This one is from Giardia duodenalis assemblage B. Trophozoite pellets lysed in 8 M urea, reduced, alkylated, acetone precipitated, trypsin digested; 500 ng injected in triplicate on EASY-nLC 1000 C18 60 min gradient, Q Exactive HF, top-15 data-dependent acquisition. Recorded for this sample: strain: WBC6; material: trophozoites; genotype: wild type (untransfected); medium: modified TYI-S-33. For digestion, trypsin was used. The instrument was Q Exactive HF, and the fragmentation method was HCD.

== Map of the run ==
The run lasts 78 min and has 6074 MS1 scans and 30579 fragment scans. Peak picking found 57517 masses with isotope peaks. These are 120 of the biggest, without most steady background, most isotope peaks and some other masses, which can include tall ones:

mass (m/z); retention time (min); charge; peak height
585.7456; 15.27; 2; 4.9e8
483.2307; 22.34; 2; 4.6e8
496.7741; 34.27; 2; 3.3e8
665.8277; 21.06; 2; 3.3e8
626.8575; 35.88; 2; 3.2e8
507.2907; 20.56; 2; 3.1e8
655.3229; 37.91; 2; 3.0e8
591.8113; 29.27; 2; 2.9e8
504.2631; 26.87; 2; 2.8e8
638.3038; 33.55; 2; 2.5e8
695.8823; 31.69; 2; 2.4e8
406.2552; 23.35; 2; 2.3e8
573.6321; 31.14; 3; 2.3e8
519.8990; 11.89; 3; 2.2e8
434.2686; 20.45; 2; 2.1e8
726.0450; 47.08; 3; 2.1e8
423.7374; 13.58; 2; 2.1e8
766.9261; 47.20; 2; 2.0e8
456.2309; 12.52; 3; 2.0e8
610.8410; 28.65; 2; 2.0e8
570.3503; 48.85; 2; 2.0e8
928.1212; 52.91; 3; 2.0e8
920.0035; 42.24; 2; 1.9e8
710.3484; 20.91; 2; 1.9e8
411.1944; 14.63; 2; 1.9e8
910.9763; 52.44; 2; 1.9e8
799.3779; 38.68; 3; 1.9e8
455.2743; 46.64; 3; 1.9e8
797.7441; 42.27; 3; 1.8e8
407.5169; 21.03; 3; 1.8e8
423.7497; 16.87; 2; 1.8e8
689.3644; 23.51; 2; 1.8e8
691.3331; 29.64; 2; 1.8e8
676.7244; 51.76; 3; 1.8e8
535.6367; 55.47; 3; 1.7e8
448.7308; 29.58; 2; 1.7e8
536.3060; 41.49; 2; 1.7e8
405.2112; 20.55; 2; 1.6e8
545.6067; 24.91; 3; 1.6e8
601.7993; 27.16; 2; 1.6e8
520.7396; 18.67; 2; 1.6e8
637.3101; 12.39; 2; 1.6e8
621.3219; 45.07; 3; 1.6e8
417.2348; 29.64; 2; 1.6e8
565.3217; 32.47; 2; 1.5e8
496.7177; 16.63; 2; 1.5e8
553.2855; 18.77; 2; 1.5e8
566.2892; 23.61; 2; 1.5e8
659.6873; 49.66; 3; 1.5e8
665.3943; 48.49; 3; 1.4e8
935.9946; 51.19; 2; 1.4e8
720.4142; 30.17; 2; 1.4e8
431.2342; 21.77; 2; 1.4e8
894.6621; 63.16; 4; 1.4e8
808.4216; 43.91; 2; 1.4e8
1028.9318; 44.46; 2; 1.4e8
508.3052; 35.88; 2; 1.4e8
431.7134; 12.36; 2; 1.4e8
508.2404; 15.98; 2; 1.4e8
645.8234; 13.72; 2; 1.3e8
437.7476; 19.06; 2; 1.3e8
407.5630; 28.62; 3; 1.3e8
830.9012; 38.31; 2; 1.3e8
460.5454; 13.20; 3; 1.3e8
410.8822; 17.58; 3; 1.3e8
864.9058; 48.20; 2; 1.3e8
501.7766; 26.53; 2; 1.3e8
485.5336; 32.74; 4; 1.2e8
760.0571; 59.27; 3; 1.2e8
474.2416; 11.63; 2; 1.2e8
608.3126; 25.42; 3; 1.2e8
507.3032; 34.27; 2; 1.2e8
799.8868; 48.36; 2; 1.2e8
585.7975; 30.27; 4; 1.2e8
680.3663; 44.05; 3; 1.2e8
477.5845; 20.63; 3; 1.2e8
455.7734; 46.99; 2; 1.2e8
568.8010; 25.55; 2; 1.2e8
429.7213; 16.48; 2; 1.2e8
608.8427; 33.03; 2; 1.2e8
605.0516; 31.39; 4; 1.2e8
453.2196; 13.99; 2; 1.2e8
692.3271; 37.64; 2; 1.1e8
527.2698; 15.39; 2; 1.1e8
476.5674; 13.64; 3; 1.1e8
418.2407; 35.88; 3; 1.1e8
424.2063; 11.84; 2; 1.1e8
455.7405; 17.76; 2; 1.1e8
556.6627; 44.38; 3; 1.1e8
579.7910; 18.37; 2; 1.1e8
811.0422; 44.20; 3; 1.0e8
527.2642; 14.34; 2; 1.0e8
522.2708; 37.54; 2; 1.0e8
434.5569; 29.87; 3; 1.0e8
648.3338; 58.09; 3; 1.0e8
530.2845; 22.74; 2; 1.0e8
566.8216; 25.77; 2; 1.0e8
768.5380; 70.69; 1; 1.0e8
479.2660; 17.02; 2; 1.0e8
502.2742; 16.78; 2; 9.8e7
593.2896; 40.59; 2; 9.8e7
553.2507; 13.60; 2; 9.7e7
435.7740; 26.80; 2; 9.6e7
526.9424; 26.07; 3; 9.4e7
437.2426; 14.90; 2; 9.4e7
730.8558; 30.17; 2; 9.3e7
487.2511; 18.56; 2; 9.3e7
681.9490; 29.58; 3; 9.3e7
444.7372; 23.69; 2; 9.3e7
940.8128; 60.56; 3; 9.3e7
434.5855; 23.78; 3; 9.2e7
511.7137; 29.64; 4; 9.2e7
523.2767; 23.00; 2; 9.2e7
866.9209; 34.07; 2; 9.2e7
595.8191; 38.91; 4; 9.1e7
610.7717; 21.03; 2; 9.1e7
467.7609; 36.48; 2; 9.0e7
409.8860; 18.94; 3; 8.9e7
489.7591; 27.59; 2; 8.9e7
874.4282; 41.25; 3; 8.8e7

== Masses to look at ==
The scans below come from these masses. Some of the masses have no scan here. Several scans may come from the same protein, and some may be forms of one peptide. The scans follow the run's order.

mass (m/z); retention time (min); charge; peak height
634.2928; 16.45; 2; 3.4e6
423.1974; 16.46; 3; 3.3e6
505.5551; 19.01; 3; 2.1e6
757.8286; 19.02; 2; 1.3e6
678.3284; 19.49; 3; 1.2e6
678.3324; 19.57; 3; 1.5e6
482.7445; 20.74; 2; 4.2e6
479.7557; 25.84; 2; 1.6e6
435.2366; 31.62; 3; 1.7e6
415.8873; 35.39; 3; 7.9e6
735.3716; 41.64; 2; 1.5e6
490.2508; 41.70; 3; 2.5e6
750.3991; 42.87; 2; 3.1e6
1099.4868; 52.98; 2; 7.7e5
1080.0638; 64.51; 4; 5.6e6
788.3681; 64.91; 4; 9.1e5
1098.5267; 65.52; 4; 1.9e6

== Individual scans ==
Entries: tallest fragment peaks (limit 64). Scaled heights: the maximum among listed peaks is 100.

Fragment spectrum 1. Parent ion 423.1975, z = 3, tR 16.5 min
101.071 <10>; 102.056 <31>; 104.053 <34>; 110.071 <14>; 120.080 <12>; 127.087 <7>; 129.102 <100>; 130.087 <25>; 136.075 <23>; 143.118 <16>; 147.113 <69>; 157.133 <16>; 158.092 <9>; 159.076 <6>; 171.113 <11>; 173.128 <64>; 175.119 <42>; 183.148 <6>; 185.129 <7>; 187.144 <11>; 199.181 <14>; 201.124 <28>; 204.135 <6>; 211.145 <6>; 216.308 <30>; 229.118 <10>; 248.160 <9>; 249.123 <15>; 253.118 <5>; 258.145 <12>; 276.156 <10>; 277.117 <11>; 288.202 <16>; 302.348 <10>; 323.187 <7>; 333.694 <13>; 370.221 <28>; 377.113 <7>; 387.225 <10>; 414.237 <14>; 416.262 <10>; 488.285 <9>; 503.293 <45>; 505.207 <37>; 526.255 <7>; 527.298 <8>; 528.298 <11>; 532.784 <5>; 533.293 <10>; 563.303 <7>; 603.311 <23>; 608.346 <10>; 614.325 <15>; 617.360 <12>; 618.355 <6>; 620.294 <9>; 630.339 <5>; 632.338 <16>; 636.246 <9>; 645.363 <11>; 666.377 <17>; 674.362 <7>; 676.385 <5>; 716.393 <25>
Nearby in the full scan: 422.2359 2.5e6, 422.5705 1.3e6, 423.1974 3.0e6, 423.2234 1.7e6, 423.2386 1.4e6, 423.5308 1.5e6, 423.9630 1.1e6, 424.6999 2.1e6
Assignments:
175.12 y1
288.20 y2
416.26 y3
503.29 y4
632.34 y5
505.21 b4
636.25 b5
158.09 y1-17
614.33 y5-18
377.11 internal C[Carbamidomethyl]TD
101.07 Imm-Q
102.06 Imm-E
104.05 Imm-M
First choice: KC[Carbamidomethyl]TDMESQLR
Assignment confidence: very high, 99%

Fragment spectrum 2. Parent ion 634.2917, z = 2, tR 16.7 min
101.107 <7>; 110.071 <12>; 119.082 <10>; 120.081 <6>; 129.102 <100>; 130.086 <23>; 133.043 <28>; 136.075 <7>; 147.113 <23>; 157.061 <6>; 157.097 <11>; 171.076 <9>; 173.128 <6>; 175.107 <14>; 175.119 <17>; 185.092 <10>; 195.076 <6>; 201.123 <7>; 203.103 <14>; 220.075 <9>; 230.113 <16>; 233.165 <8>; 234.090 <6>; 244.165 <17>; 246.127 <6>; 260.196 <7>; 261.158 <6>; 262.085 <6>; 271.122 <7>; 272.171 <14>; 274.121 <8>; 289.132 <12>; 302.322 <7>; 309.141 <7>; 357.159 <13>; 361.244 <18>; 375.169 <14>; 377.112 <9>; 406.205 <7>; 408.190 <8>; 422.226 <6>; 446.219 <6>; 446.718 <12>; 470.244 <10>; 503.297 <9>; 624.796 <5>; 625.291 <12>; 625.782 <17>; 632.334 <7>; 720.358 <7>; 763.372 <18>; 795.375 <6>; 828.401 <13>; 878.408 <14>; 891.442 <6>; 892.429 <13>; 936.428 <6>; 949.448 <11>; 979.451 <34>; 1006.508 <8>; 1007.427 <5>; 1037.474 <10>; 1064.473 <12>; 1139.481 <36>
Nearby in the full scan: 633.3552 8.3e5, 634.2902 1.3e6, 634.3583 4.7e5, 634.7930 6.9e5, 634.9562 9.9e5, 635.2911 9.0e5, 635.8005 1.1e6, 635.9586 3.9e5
Same neutral mass as scan 1, at another charge and at about the same time. Shared peaks include scan 1's y1, y4 and y5.
Assignments:
175.12 y1
503.30 y4
632.33 y5
763.37 y6
878.41 y7
979.45 y8
1139.48 y9
289.13 b2
271.12 b2-18
101.11 a1
625.29 prec-18^2
625.78 prec-17^2
377.11 internal C[Carbamidomethyl]TD
133.04 Imm-C(cam)
First choice: KC[Carbamidomethyl]TDMESQLR
Assignment confidence: very high, 99%

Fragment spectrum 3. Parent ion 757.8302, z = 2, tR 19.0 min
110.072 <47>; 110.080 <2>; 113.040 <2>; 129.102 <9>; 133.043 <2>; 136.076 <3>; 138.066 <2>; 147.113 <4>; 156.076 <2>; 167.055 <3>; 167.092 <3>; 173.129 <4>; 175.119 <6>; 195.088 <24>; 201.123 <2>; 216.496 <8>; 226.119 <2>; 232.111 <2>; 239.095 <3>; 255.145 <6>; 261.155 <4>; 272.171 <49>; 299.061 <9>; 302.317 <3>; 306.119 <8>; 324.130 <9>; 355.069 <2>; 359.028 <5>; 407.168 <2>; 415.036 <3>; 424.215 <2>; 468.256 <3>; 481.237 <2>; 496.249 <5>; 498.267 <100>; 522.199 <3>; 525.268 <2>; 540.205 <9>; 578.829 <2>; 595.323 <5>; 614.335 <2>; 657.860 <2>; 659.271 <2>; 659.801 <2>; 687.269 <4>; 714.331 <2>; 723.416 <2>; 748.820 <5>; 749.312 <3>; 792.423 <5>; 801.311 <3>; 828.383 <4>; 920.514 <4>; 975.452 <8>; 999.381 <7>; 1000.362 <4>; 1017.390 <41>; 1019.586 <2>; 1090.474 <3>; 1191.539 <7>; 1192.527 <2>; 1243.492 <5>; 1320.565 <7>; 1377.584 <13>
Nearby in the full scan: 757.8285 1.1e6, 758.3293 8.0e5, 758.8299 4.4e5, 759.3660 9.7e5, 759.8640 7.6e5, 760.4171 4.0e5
Assignments:
175.12 y1
272.17 y2
498.27 y4
828.38 y7
975.45 y8
1090.47 y9
1320.57 y11
1377.58 y12
195.09 b2
324.13 b3
540.21 b5
687.27 b6
801.31 b7
1017.39 b9
1243.49 b11
255.15 y2-17
481.24 y4-17
306.12 b3-18
407.17 b4-18
522.20 b5-18
999.38 b9-18
1000.36 b9-17
167.09 a2
748.82 prec-18^2
749.31 prec-17^2
110.07 Imm-H
First choice: HGETDFNTDPEPR
Assignment confidence: very high, 99%

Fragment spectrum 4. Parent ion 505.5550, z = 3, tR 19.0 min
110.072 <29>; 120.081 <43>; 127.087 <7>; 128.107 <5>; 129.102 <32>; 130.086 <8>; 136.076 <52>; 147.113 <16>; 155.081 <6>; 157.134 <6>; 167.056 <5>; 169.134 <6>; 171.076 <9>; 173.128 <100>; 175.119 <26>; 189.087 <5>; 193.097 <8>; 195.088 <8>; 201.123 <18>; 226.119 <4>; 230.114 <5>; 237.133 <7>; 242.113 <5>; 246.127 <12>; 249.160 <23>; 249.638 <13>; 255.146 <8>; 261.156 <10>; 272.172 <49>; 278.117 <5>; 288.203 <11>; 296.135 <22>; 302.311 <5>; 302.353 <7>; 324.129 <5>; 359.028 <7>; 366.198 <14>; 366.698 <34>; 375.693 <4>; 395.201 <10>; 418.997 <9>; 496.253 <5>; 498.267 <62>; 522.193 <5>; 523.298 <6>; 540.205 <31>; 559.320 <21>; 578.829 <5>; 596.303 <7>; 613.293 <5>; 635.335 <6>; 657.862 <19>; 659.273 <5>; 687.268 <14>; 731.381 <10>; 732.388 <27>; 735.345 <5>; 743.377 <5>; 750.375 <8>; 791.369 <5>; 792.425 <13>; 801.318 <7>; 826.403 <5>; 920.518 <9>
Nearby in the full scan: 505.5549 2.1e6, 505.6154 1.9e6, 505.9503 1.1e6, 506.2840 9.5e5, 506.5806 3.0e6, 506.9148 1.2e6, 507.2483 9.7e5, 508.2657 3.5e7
The same neutral mass as scan 3, at another charge and at about the same time. Recurring here: that scan's b2, b3, b5, b6, b7, y1, y2 and y4.
Assignments:
175.12 y1
272.17 y2
498.27 y4
249.64 y4^2
613.29 y5
195.09 b2
324.13 b3
540.21 b5
687.27 b6
801.32 b7
255.15 y2-17
522.19 b5-18
296.14 a3
110.07 Imm-H
120.08 Imm-F
First choice: HGETDFNTDPEPR
Assignment confidence: very high, 99%
Probably co-isolated: SISAHVKPVATYNK (3+), giving y1 147.11, b2 201.12, y2 261.16, b5 496.25, y5 596.30, y7 792.43, y8 920.52

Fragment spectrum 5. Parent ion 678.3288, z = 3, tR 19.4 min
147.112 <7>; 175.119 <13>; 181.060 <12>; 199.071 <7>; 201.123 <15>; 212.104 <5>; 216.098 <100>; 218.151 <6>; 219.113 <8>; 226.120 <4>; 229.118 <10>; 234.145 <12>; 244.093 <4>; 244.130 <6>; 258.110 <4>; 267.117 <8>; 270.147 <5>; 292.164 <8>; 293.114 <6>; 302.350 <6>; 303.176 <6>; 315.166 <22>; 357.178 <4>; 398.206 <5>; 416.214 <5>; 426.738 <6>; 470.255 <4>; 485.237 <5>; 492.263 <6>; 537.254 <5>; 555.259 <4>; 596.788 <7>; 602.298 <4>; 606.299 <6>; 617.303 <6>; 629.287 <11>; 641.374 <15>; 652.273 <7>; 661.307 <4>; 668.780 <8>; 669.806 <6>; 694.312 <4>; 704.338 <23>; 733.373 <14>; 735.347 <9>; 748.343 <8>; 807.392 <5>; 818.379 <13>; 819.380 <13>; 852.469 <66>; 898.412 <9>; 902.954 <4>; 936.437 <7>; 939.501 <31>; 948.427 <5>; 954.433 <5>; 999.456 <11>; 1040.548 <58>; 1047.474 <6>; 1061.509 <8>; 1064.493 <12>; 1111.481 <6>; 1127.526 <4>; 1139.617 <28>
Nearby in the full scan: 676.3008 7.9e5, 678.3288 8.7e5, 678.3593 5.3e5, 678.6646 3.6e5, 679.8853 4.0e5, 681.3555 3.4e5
Assignments:
147.11 y1
234.15 y2
537.25 y5
733.37 y7
902.95 y16^2
602.30 y16^3
229.12 b2
201.12 a2
First choice: VEYHTDEIGQKPVSTDSK
Assignment confidence: high, 90%
Probably co-isolated: SQVTSPNPQLQR (2+), giving y1 175.12, b2 216.10, y2 303.18, b3 315.17, b4 416.21, y5 641.37, y7 852.47, y8 939.50, y9 1040.55, y10 1139.62

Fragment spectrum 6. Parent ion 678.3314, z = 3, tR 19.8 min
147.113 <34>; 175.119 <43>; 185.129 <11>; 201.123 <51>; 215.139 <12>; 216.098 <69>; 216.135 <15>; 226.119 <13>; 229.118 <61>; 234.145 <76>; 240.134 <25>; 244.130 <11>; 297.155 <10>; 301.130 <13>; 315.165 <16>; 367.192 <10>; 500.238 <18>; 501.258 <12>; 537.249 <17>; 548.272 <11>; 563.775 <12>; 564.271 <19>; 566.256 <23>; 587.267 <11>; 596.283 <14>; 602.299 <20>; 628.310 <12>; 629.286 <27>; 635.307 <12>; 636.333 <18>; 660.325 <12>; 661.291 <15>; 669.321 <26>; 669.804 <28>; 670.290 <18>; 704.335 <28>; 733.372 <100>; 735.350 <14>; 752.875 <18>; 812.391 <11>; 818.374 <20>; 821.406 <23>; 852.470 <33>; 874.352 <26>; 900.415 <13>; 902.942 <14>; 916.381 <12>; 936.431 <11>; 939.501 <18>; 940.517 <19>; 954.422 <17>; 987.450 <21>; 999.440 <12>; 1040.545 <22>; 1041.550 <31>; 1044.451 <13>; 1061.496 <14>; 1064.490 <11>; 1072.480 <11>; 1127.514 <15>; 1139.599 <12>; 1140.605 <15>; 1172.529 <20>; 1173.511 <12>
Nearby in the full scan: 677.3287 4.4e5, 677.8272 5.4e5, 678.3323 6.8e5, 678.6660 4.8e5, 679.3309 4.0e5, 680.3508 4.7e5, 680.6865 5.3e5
Same precursor as scan 5 and at about the same time. Shared peaks include scan 5's b2, y1, y2, y5, y7, y16^2 and y16^3.
Assignments:
147.11 y1
234.15 y2
537.25 y5
733.37 y7
367.19 y7^2
752.88 y14^2
821.41 y15^2
902.94 y16^2
602.30 y16^3
229.12 b2
874.35 b7
987.45 b8
1044.45 b9
1172.53 b10
900.42 b16^2
216.14 y2-18
636.33 y12-17^2
812.39 y15-18^2
201.12 a2
500.24 internal PVSTD
587.27 internal PVSTDS
First choice: VEYHTDEIGQKPVSTDSK
Assignment confidence: very high, 99%
Probably co-isolated: SQVTSPNPQLQR (2+), giving y1 175.12, b2 216.10, b3 315.17, y7 852.47, y8 939.50, y9 1040.55

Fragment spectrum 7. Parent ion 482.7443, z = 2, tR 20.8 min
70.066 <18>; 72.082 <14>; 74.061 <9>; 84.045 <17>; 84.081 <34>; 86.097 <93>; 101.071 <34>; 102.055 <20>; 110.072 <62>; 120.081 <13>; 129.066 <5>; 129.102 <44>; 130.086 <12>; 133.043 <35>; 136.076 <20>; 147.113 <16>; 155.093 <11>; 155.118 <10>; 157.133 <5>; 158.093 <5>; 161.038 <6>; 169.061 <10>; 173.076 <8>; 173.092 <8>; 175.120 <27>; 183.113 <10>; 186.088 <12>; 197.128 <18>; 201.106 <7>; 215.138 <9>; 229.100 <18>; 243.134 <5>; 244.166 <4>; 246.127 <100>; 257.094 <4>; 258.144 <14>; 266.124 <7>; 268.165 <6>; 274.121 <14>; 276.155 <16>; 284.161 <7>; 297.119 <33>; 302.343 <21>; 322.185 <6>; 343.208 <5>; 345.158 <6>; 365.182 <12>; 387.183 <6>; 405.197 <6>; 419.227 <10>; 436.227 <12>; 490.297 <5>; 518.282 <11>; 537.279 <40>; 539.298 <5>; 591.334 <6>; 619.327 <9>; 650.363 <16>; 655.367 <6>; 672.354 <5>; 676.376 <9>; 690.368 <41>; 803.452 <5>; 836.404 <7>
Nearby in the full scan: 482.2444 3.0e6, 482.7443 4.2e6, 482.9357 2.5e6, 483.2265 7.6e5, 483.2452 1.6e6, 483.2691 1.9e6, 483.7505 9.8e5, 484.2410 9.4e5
Assignments:
147.11 y1
276.16 y2
405.20 y3
518.28 y4
619.33 y5
690.37 y6
803.45 y7
274.12 b2
345.16 b3
129.10 y1-18
130.09 y1-17
258.14 y2-18
387.18 y3-18
672.35 y6-18
133.04 a1
246.13 a2
74.06 Imm-T
84.05 Imm-E-18
84.08 Imm-K-17
86.10 Imm-L/I
102.06 Imm-E
First choice: C[Carbamidomethyl]LATLEEK as its M+1 isotope
Assignment confidence: very high, 99%

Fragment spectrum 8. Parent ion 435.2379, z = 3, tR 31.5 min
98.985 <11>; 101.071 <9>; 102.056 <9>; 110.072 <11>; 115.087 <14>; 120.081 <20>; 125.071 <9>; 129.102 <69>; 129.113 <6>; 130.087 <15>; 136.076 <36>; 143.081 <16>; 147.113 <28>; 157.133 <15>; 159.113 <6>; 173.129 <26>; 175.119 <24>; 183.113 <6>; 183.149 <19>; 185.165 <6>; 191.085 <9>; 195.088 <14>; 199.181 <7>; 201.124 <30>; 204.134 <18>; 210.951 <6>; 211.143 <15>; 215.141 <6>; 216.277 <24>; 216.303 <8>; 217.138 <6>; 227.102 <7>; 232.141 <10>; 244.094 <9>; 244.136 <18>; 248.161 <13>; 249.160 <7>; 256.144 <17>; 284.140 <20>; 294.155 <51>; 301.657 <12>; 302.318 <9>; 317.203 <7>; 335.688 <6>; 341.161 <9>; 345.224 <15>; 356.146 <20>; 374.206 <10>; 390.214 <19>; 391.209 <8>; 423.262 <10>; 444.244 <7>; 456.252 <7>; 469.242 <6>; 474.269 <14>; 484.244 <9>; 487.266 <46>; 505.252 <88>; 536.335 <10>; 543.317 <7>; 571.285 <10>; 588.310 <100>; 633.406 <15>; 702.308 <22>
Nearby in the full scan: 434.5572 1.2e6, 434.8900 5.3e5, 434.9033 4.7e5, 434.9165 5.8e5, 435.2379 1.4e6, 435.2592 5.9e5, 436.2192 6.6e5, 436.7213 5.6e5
Assignments:
175.12 y1
232.14 y2
345.22 y3
474.27 y4
588.31 y5
195.09 b2
294.16 b3
391.21 b4
505.25 b5
301.66 b6^2
456.25 y4-18
571.29 y5-17
102.06 Imm-E
110.07 Imm-H
129.11 Imm-R
First choice: GHVPNPLNEIGR as its M+1 isotope
Assignment confidence: very high, 99%

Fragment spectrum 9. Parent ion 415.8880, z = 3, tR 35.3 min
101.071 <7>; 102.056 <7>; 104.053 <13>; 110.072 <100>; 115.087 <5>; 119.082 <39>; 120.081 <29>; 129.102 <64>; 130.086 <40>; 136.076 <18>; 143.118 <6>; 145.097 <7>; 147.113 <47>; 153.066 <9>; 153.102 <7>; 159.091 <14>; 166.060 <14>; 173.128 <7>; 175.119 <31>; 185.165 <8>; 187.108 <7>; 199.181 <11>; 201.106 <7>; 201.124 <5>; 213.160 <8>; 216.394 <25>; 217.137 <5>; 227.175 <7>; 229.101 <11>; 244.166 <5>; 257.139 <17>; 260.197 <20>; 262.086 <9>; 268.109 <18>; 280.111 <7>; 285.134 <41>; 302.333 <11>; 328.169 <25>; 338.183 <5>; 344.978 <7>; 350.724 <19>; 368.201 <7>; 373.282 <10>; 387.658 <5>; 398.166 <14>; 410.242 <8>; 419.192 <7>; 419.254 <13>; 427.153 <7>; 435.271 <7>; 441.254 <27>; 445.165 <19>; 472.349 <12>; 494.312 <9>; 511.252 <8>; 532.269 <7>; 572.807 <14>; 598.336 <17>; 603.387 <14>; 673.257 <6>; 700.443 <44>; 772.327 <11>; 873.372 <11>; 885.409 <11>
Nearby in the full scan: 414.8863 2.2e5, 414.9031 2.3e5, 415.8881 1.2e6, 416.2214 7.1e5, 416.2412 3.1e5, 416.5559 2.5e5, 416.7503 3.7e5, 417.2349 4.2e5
Assignments:
147.11 y1
260.20 y2
373.28 y3
472.35 y4
603.39 y5
700.44 y6
350.72 y6^2
419.25 y7^2
572.81 y9^2
262.09 b2
387.66 b6^2
873.37 b7
129.10 y1-18
130.09 y1-17
328.17 internal PMV
441.25 internal PMVL
445.17 internal C[Carbamidomethyl]FH
104.05 Imm-M
110.07 Imm-H
120.08 Imm-F
First choice: TC[Carbamidomethyl]FHPMVLIK
Assignment confidence: very high, 99%

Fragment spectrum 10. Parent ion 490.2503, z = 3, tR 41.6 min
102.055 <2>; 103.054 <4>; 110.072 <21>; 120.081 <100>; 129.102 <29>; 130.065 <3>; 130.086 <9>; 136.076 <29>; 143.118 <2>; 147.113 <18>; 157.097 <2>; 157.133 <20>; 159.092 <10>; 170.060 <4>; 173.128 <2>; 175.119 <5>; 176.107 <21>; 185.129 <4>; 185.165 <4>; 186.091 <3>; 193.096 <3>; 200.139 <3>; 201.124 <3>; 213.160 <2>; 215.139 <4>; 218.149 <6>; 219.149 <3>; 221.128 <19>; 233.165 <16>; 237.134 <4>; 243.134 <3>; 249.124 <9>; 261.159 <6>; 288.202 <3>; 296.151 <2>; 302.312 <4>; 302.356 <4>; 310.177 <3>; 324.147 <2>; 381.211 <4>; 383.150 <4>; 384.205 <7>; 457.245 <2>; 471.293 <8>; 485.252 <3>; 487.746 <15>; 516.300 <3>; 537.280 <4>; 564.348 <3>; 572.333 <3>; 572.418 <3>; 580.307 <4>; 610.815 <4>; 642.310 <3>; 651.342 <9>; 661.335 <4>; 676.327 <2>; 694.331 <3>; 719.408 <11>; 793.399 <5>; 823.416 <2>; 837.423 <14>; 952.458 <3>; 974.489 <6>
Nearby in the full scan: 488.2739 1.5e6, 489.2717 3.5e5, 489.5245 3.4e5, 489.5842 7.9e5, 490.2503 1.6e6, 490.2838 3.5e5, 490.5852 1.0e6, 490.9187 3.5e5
Assignments:
147.11 y1
218.15 y2
381.21 y3
580.31 y5
651.34 y6
837.42 y7
974.49 y8
487.75 y8^2
537.28 y9^2
610.82 y10^2
661.34 y11^2
249.12 b2
129.10 y1-18
130.09 y1-17
200.14 y2-18
201.12 y2-17
221.13 a2
237.13 internal VH
296.15 internal HW-28
324.15 internal HW
384.21 internal FVH
485.25 internal TFVH
110.07 Imm-H
120.08 Imm-F
136.08 Imm-Y
159.09 Imm-W
First choice: FTFVHWAAQYAK
Assignment confidence: very high, 99%

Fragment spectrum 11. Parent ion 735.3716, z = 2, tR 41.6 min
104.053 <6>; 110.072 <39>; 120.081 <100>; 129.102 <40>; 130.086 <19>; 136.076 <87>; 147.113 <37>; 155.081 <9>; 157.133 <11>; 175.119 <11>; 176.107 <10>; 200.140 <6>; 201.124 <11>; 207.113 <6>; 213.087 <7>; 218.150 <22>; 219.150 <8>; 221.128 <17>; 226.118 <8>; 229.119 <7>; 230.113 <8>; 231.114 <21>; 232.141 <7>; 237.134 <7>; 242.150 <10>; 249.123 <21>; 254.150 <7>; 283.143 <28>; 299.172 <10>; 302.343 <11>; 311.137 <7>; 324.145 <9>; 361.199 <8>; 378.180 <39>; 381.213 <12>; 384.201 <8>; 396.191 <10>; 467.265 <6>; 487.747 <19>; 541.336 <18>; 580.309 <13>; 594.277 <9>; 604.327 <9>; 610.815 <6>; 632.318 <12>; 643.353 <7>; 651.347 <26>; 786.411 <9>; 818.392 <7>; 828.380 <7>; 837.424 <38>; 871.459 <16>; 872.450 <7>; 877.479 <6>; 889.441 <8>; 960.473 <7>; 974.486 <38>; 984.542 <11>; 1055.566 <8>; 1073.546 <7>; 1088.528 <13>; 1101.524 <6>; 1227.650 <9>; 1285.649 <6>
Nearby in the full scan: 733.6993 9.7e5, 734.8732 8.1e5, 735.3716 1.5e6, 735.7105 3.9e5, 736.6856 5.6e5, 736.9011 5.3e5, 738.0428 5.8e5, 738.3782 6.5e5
Assignments:
147.11 y1
218.15 y2
381.21 y3
580.31 y5
651.35 y6
837.42 y7
974.49 y8
487.75 y8^2
1073.55 y9
610.82 y10^2
249.12 b2
396.19 b3
632.32 b5
818.39 b6
889.44 b7
960.47 b8
1088.53 b9
129.10 y1-18
130.09 y1-17
200.14 y2-18
201.12 y2-17
231.11 b2-18
378.18 b3-18
221.13 a2
604.33 a5
237.13 internal VH
324.15 internal HW
384.20 internal FVH
110.07 Imm-H
120.08 Imm-F
136.08 Imm-Y
First choice: FTFVHWAAQYAK as its M+1 isotope
Assignment confidence: very high, 99%

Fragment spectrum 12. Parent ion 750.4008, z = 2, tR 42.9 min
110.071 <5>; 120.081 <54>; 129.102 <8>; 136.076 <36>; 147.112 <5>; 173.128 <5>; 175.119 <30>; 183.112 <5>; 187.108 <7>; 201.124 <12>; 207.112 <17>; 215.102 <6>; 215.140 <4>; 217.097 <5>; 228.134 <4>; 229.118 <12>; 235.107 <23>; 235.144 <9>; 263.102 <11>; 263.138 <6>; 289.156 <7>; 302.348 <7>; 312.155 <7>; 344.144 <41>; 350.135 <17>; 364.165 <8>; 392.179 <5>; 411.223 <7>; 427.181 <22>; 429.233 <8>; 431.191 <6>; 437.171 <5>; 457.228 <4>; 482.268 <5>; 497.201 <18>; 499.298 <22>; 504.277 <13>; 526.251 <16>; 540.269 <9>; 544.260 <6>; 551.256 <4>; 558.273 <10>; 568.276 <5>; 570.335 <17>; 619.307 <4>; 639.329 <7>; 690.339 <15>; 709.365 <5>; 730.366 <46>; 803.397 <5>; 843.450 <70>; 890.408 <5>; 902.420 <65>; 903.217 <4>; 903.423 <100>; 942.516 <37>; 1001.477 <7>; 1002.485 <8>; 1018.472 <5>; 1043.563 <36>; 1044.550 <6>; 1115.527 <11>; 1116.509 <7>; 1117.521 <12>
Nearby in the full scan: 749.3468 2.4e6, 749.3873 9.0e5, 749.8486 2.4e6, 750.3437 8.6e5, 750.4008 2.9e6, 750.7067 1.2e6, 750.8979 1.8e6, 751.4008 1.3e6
Assignments:
175.12 y1
499.30 y4
570.34 y5
730.37 y6
843.45 y7
942.52 y8
1043.56 y9
229.12 b2
344.14 b3
457.23 b4
558.27 b5
482.27 y4-17
540.27 b5-18
639.33 b6-18
201.12 a2
429.23 a4
First choice: IDDLTVLC[Carbamidomethyl]APLNR
Assignment confidence: very high, 99%
Probably co-isolated: FSFDVPDADTIDR (2+), giving b2 235.11, b4 497.20, y4 504.28, y5 619.31, y6 690.34, y8 902.42, y10 1116.51

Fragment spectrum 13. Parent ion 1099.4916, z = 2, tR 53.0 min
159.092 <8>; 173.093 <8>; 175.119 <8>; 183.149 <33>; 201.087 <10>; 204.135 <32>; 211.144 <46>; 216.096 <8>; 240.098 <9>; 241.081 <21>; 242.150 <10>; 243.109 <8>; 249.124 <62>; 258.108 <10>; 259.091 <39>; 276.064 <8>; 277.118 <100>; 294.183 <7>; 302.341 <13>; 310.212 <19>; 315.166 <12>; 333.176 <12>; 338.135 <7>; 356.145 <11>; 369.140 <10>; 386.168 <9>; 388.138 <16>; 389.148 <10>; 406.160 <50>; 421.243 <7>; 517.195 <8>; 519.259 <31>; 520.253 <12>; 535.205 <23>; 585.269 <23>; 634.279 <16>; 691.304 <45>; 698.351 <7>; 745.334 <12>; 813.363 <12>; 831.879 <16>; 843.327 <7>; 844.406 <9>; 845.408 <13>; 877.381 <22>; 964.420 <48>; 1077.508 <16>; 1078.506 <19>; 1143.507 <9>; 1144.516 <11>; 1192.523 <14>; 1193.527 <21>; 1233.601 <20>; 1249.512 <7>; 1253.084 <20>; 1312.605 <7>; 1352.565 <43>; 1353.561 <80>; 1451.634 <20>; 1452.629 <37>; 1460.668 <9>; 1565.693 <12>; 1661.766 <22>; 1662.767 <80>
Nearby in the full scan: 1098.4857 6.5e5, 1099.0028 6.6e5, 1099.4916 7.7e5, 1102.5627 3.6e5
Assignments:
204.14 y2
333.18 y3
519.26 y4
634.28 y5
691.30 y6
877.38 y7
964.42 y8
1077.51 y9
1192.52 y10
1352.57 y11
1451.63 y12
1661.77 y14
277.12 b2
406.16 b3
535.21 b4
745.33 b6
844.41 b7
315.17 y3-18
517.20 b4-18
249.12 a2
183.15 internal PL-28
211.14 internal PL
241.08 internal EE-18
259.09 internal EE
276.06 internal C[Carbamidomethyl]D
310.21 internal PLV
338.14 internal EEP-18
356.15 internal EEP
388.14 internal EEE
389.15 internal C[Carbamidomethyl]DI
585.27 internal PLVC[Carbamidomethyl]D
698.35 internal PLVC[Carbamidomethyl]DI
159.09 Imm-W
845.41 b7 M+1
1078.51 y9 M+1
1193.53 y10 M+1
1353.56 y11 M+1
1452.63 y12 M+1
1662.77 y14 M+1
First choice: FEEEPLVC[Carbamidomethyl]DISWGDWEGK as its M+2 isotope
Assignment confidence: very high, 99%

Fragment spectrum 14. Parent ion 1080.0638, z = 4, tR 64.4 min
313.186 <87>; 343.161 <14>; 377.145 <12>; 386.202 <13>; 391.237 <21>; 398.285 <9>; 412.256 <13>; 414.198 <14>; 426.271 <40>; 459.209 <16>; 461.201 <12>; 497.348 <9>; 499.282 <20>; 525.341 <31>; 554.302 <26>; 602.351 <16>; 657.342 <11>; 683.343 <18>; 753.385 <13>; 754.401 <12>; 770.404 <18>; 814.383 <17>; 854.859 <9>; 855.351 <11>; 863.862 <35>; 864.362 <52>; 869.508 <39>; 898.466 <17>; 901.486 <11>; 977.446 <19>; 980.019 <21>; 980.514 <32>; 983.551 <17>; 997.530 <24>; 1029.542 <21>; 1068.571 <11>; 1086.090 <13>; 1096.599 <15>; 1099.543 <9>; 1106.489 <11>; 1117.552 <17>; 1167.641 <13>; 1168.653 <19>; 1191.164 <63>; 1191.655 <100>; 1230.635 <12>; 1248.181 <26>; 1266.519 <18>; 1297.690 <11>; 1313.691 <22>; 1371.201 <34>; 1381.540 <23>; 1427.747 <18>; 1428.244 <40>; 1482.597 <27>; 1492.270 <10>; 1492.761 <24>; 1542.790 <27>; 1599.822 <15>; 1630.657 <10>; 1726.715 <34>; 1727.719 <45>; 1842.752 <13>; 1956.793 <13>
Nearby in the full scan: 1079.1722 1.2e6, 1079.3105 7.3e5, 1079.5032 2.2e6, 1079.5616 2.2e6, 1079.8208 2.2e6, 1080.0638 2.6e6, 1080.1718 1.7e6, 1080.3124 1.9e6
Assignments:
602.35 y6
869.51 y9
983.55 y10
1168.65 y12
1297.69 y13
980.02 y18^2
1029.54 y19^2
1086.09 y20^2
1191.16 y22^2
1248.18 y23^2
1313.69 y24^2
1371.20 y25^2
1427.75 y26^2
1492.27 y27^2
1542.79 y28^2
313.19 b3
426.27 b4
525.34 b5
754.40 b7
901.49 b8
1117.55 b10
1230.64 b11
1099.54 b10-18
497.35 a5
377.15 internal NDF
386.20 internal EQK
412.26 internal AQLV
459.21 internal TELD
980.51 y18^2 M+1
1191.66 y22^2 M+1
1428.24 y26^2 M+1
1492.76 y27^2 M+1
First choice: LAQLVNDFSEITELDMNPLLVFEEQKEGKNPGIAAVDVK as its M+3 isotope
Assignment confidence: very high, 99%

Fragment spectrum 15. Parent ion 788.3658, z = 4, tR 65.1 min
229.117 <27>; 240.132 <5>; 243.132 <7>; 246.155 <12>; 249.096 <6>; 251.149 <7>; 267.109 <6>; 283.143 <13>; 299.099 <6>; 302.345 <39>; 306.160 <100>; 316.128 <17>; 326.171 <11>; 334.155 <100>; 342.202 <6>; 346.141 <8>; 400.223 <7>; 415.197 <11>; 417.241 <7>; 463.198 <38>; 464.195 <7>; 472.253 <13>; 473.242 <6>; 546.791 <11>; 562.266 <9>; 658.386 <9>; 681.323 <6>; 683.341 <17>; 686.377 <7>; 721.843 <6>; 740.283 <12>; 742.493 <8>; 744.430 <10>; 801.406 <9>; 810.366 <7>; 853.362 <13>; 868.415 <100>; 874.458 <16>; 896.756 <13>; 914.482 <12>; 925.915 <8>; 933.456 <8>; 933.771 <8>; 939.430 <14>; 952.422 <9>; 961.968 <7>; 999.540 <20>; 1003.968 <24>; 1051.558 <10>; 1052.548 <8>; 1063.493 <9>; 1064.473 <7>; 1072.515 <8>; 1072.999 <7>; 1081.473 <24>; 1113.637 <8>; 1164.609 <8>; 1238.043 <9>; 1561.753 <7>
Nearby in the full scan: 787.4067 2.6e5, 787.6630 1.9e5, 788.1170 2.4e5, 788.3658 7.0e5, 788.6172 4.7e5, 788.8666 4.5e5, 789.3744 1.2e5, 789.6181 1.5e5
Assignments: no ion series assigned
First choice: unassigned

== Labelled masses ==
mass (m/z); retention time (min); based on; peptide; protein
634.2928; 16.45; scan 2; KC[Carbamidomethyl]TDMESQLR; -
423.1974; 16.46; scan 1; KC[Carbamidomethyl]TDMESQLR; -
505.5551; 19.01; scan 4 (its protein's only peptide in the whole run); HGETDFNTDPEPR; Putative histidine phosphatase domain protein (A0A132NVZ1) (rests on one peptide)
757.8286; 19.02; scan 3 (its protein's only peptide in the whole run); HGETDFNTDPEPR; Putative histidine phosphatase domain protein (A0A132NVZ1) (rests on one peptide)
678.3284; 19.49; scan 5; VEYHTDEIGQKPVSTDSK; -
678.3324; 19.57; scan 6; VEYHTDEIGQKPVSTDSK; -
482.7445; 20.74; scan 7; C[Carbamidomethyl]LATLEEK as its M+1 isotope; -
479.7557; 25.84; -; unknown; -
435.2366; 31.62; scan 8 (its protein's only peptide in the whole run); GHVPNPLNEIGR as its M+1 isotope; Putative histidine phosphatase domain protein (A0A132NVZ1) (rests on one peptide)
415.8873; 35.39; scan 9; TC[Carbamidomethyl]FHPMVLIK; CBS domain-containing protein (A0A132NYY7)
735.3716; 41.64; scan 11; FTFVHWAAQYAK as its M+1 isotope; CBS domain-containing protein (A0A132NYY7)
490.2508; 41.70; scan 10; FTFVHWAAQYAK; CBS domain-containing protein (A0A132NYY7)
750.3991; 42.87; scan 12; IDDLTVLC[Carbamidomethyl]APLNR; CBS domain-containing protein (A0A132NYY7)
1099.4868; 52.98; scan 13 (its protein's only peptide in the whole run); FEEEPLVC[Carbamidomethyl]DISWGDWEGK as its M+2 isotope; Putative histidine phosphatase domain protein (A0A132NVZ1) (rests on one peptide)
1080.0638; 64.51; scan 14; LAQLVNDFSEITELDMNPLLVFEEQKEGKNPGIAAVDVK as its M+3 isotope; -
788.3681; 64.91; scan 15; unknown; -
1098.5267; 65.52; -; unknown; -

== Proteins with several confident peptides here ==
- Scans 3, 4, 8 and 13: 3 peptides of Putative histidine phosphatase domain protein (QR46_1737, A0A132NVZ1). These scans cover residues 11-23, 26-37 and 79-96 of its 211 residues.
- Scans 9, 10, 11 and 12: 3 peptides of CBS domain-containing protein (QR46_0711, A0A132NYY7). These scans cover residues 63-74, 112-121 and 251-263 of its 332 residues.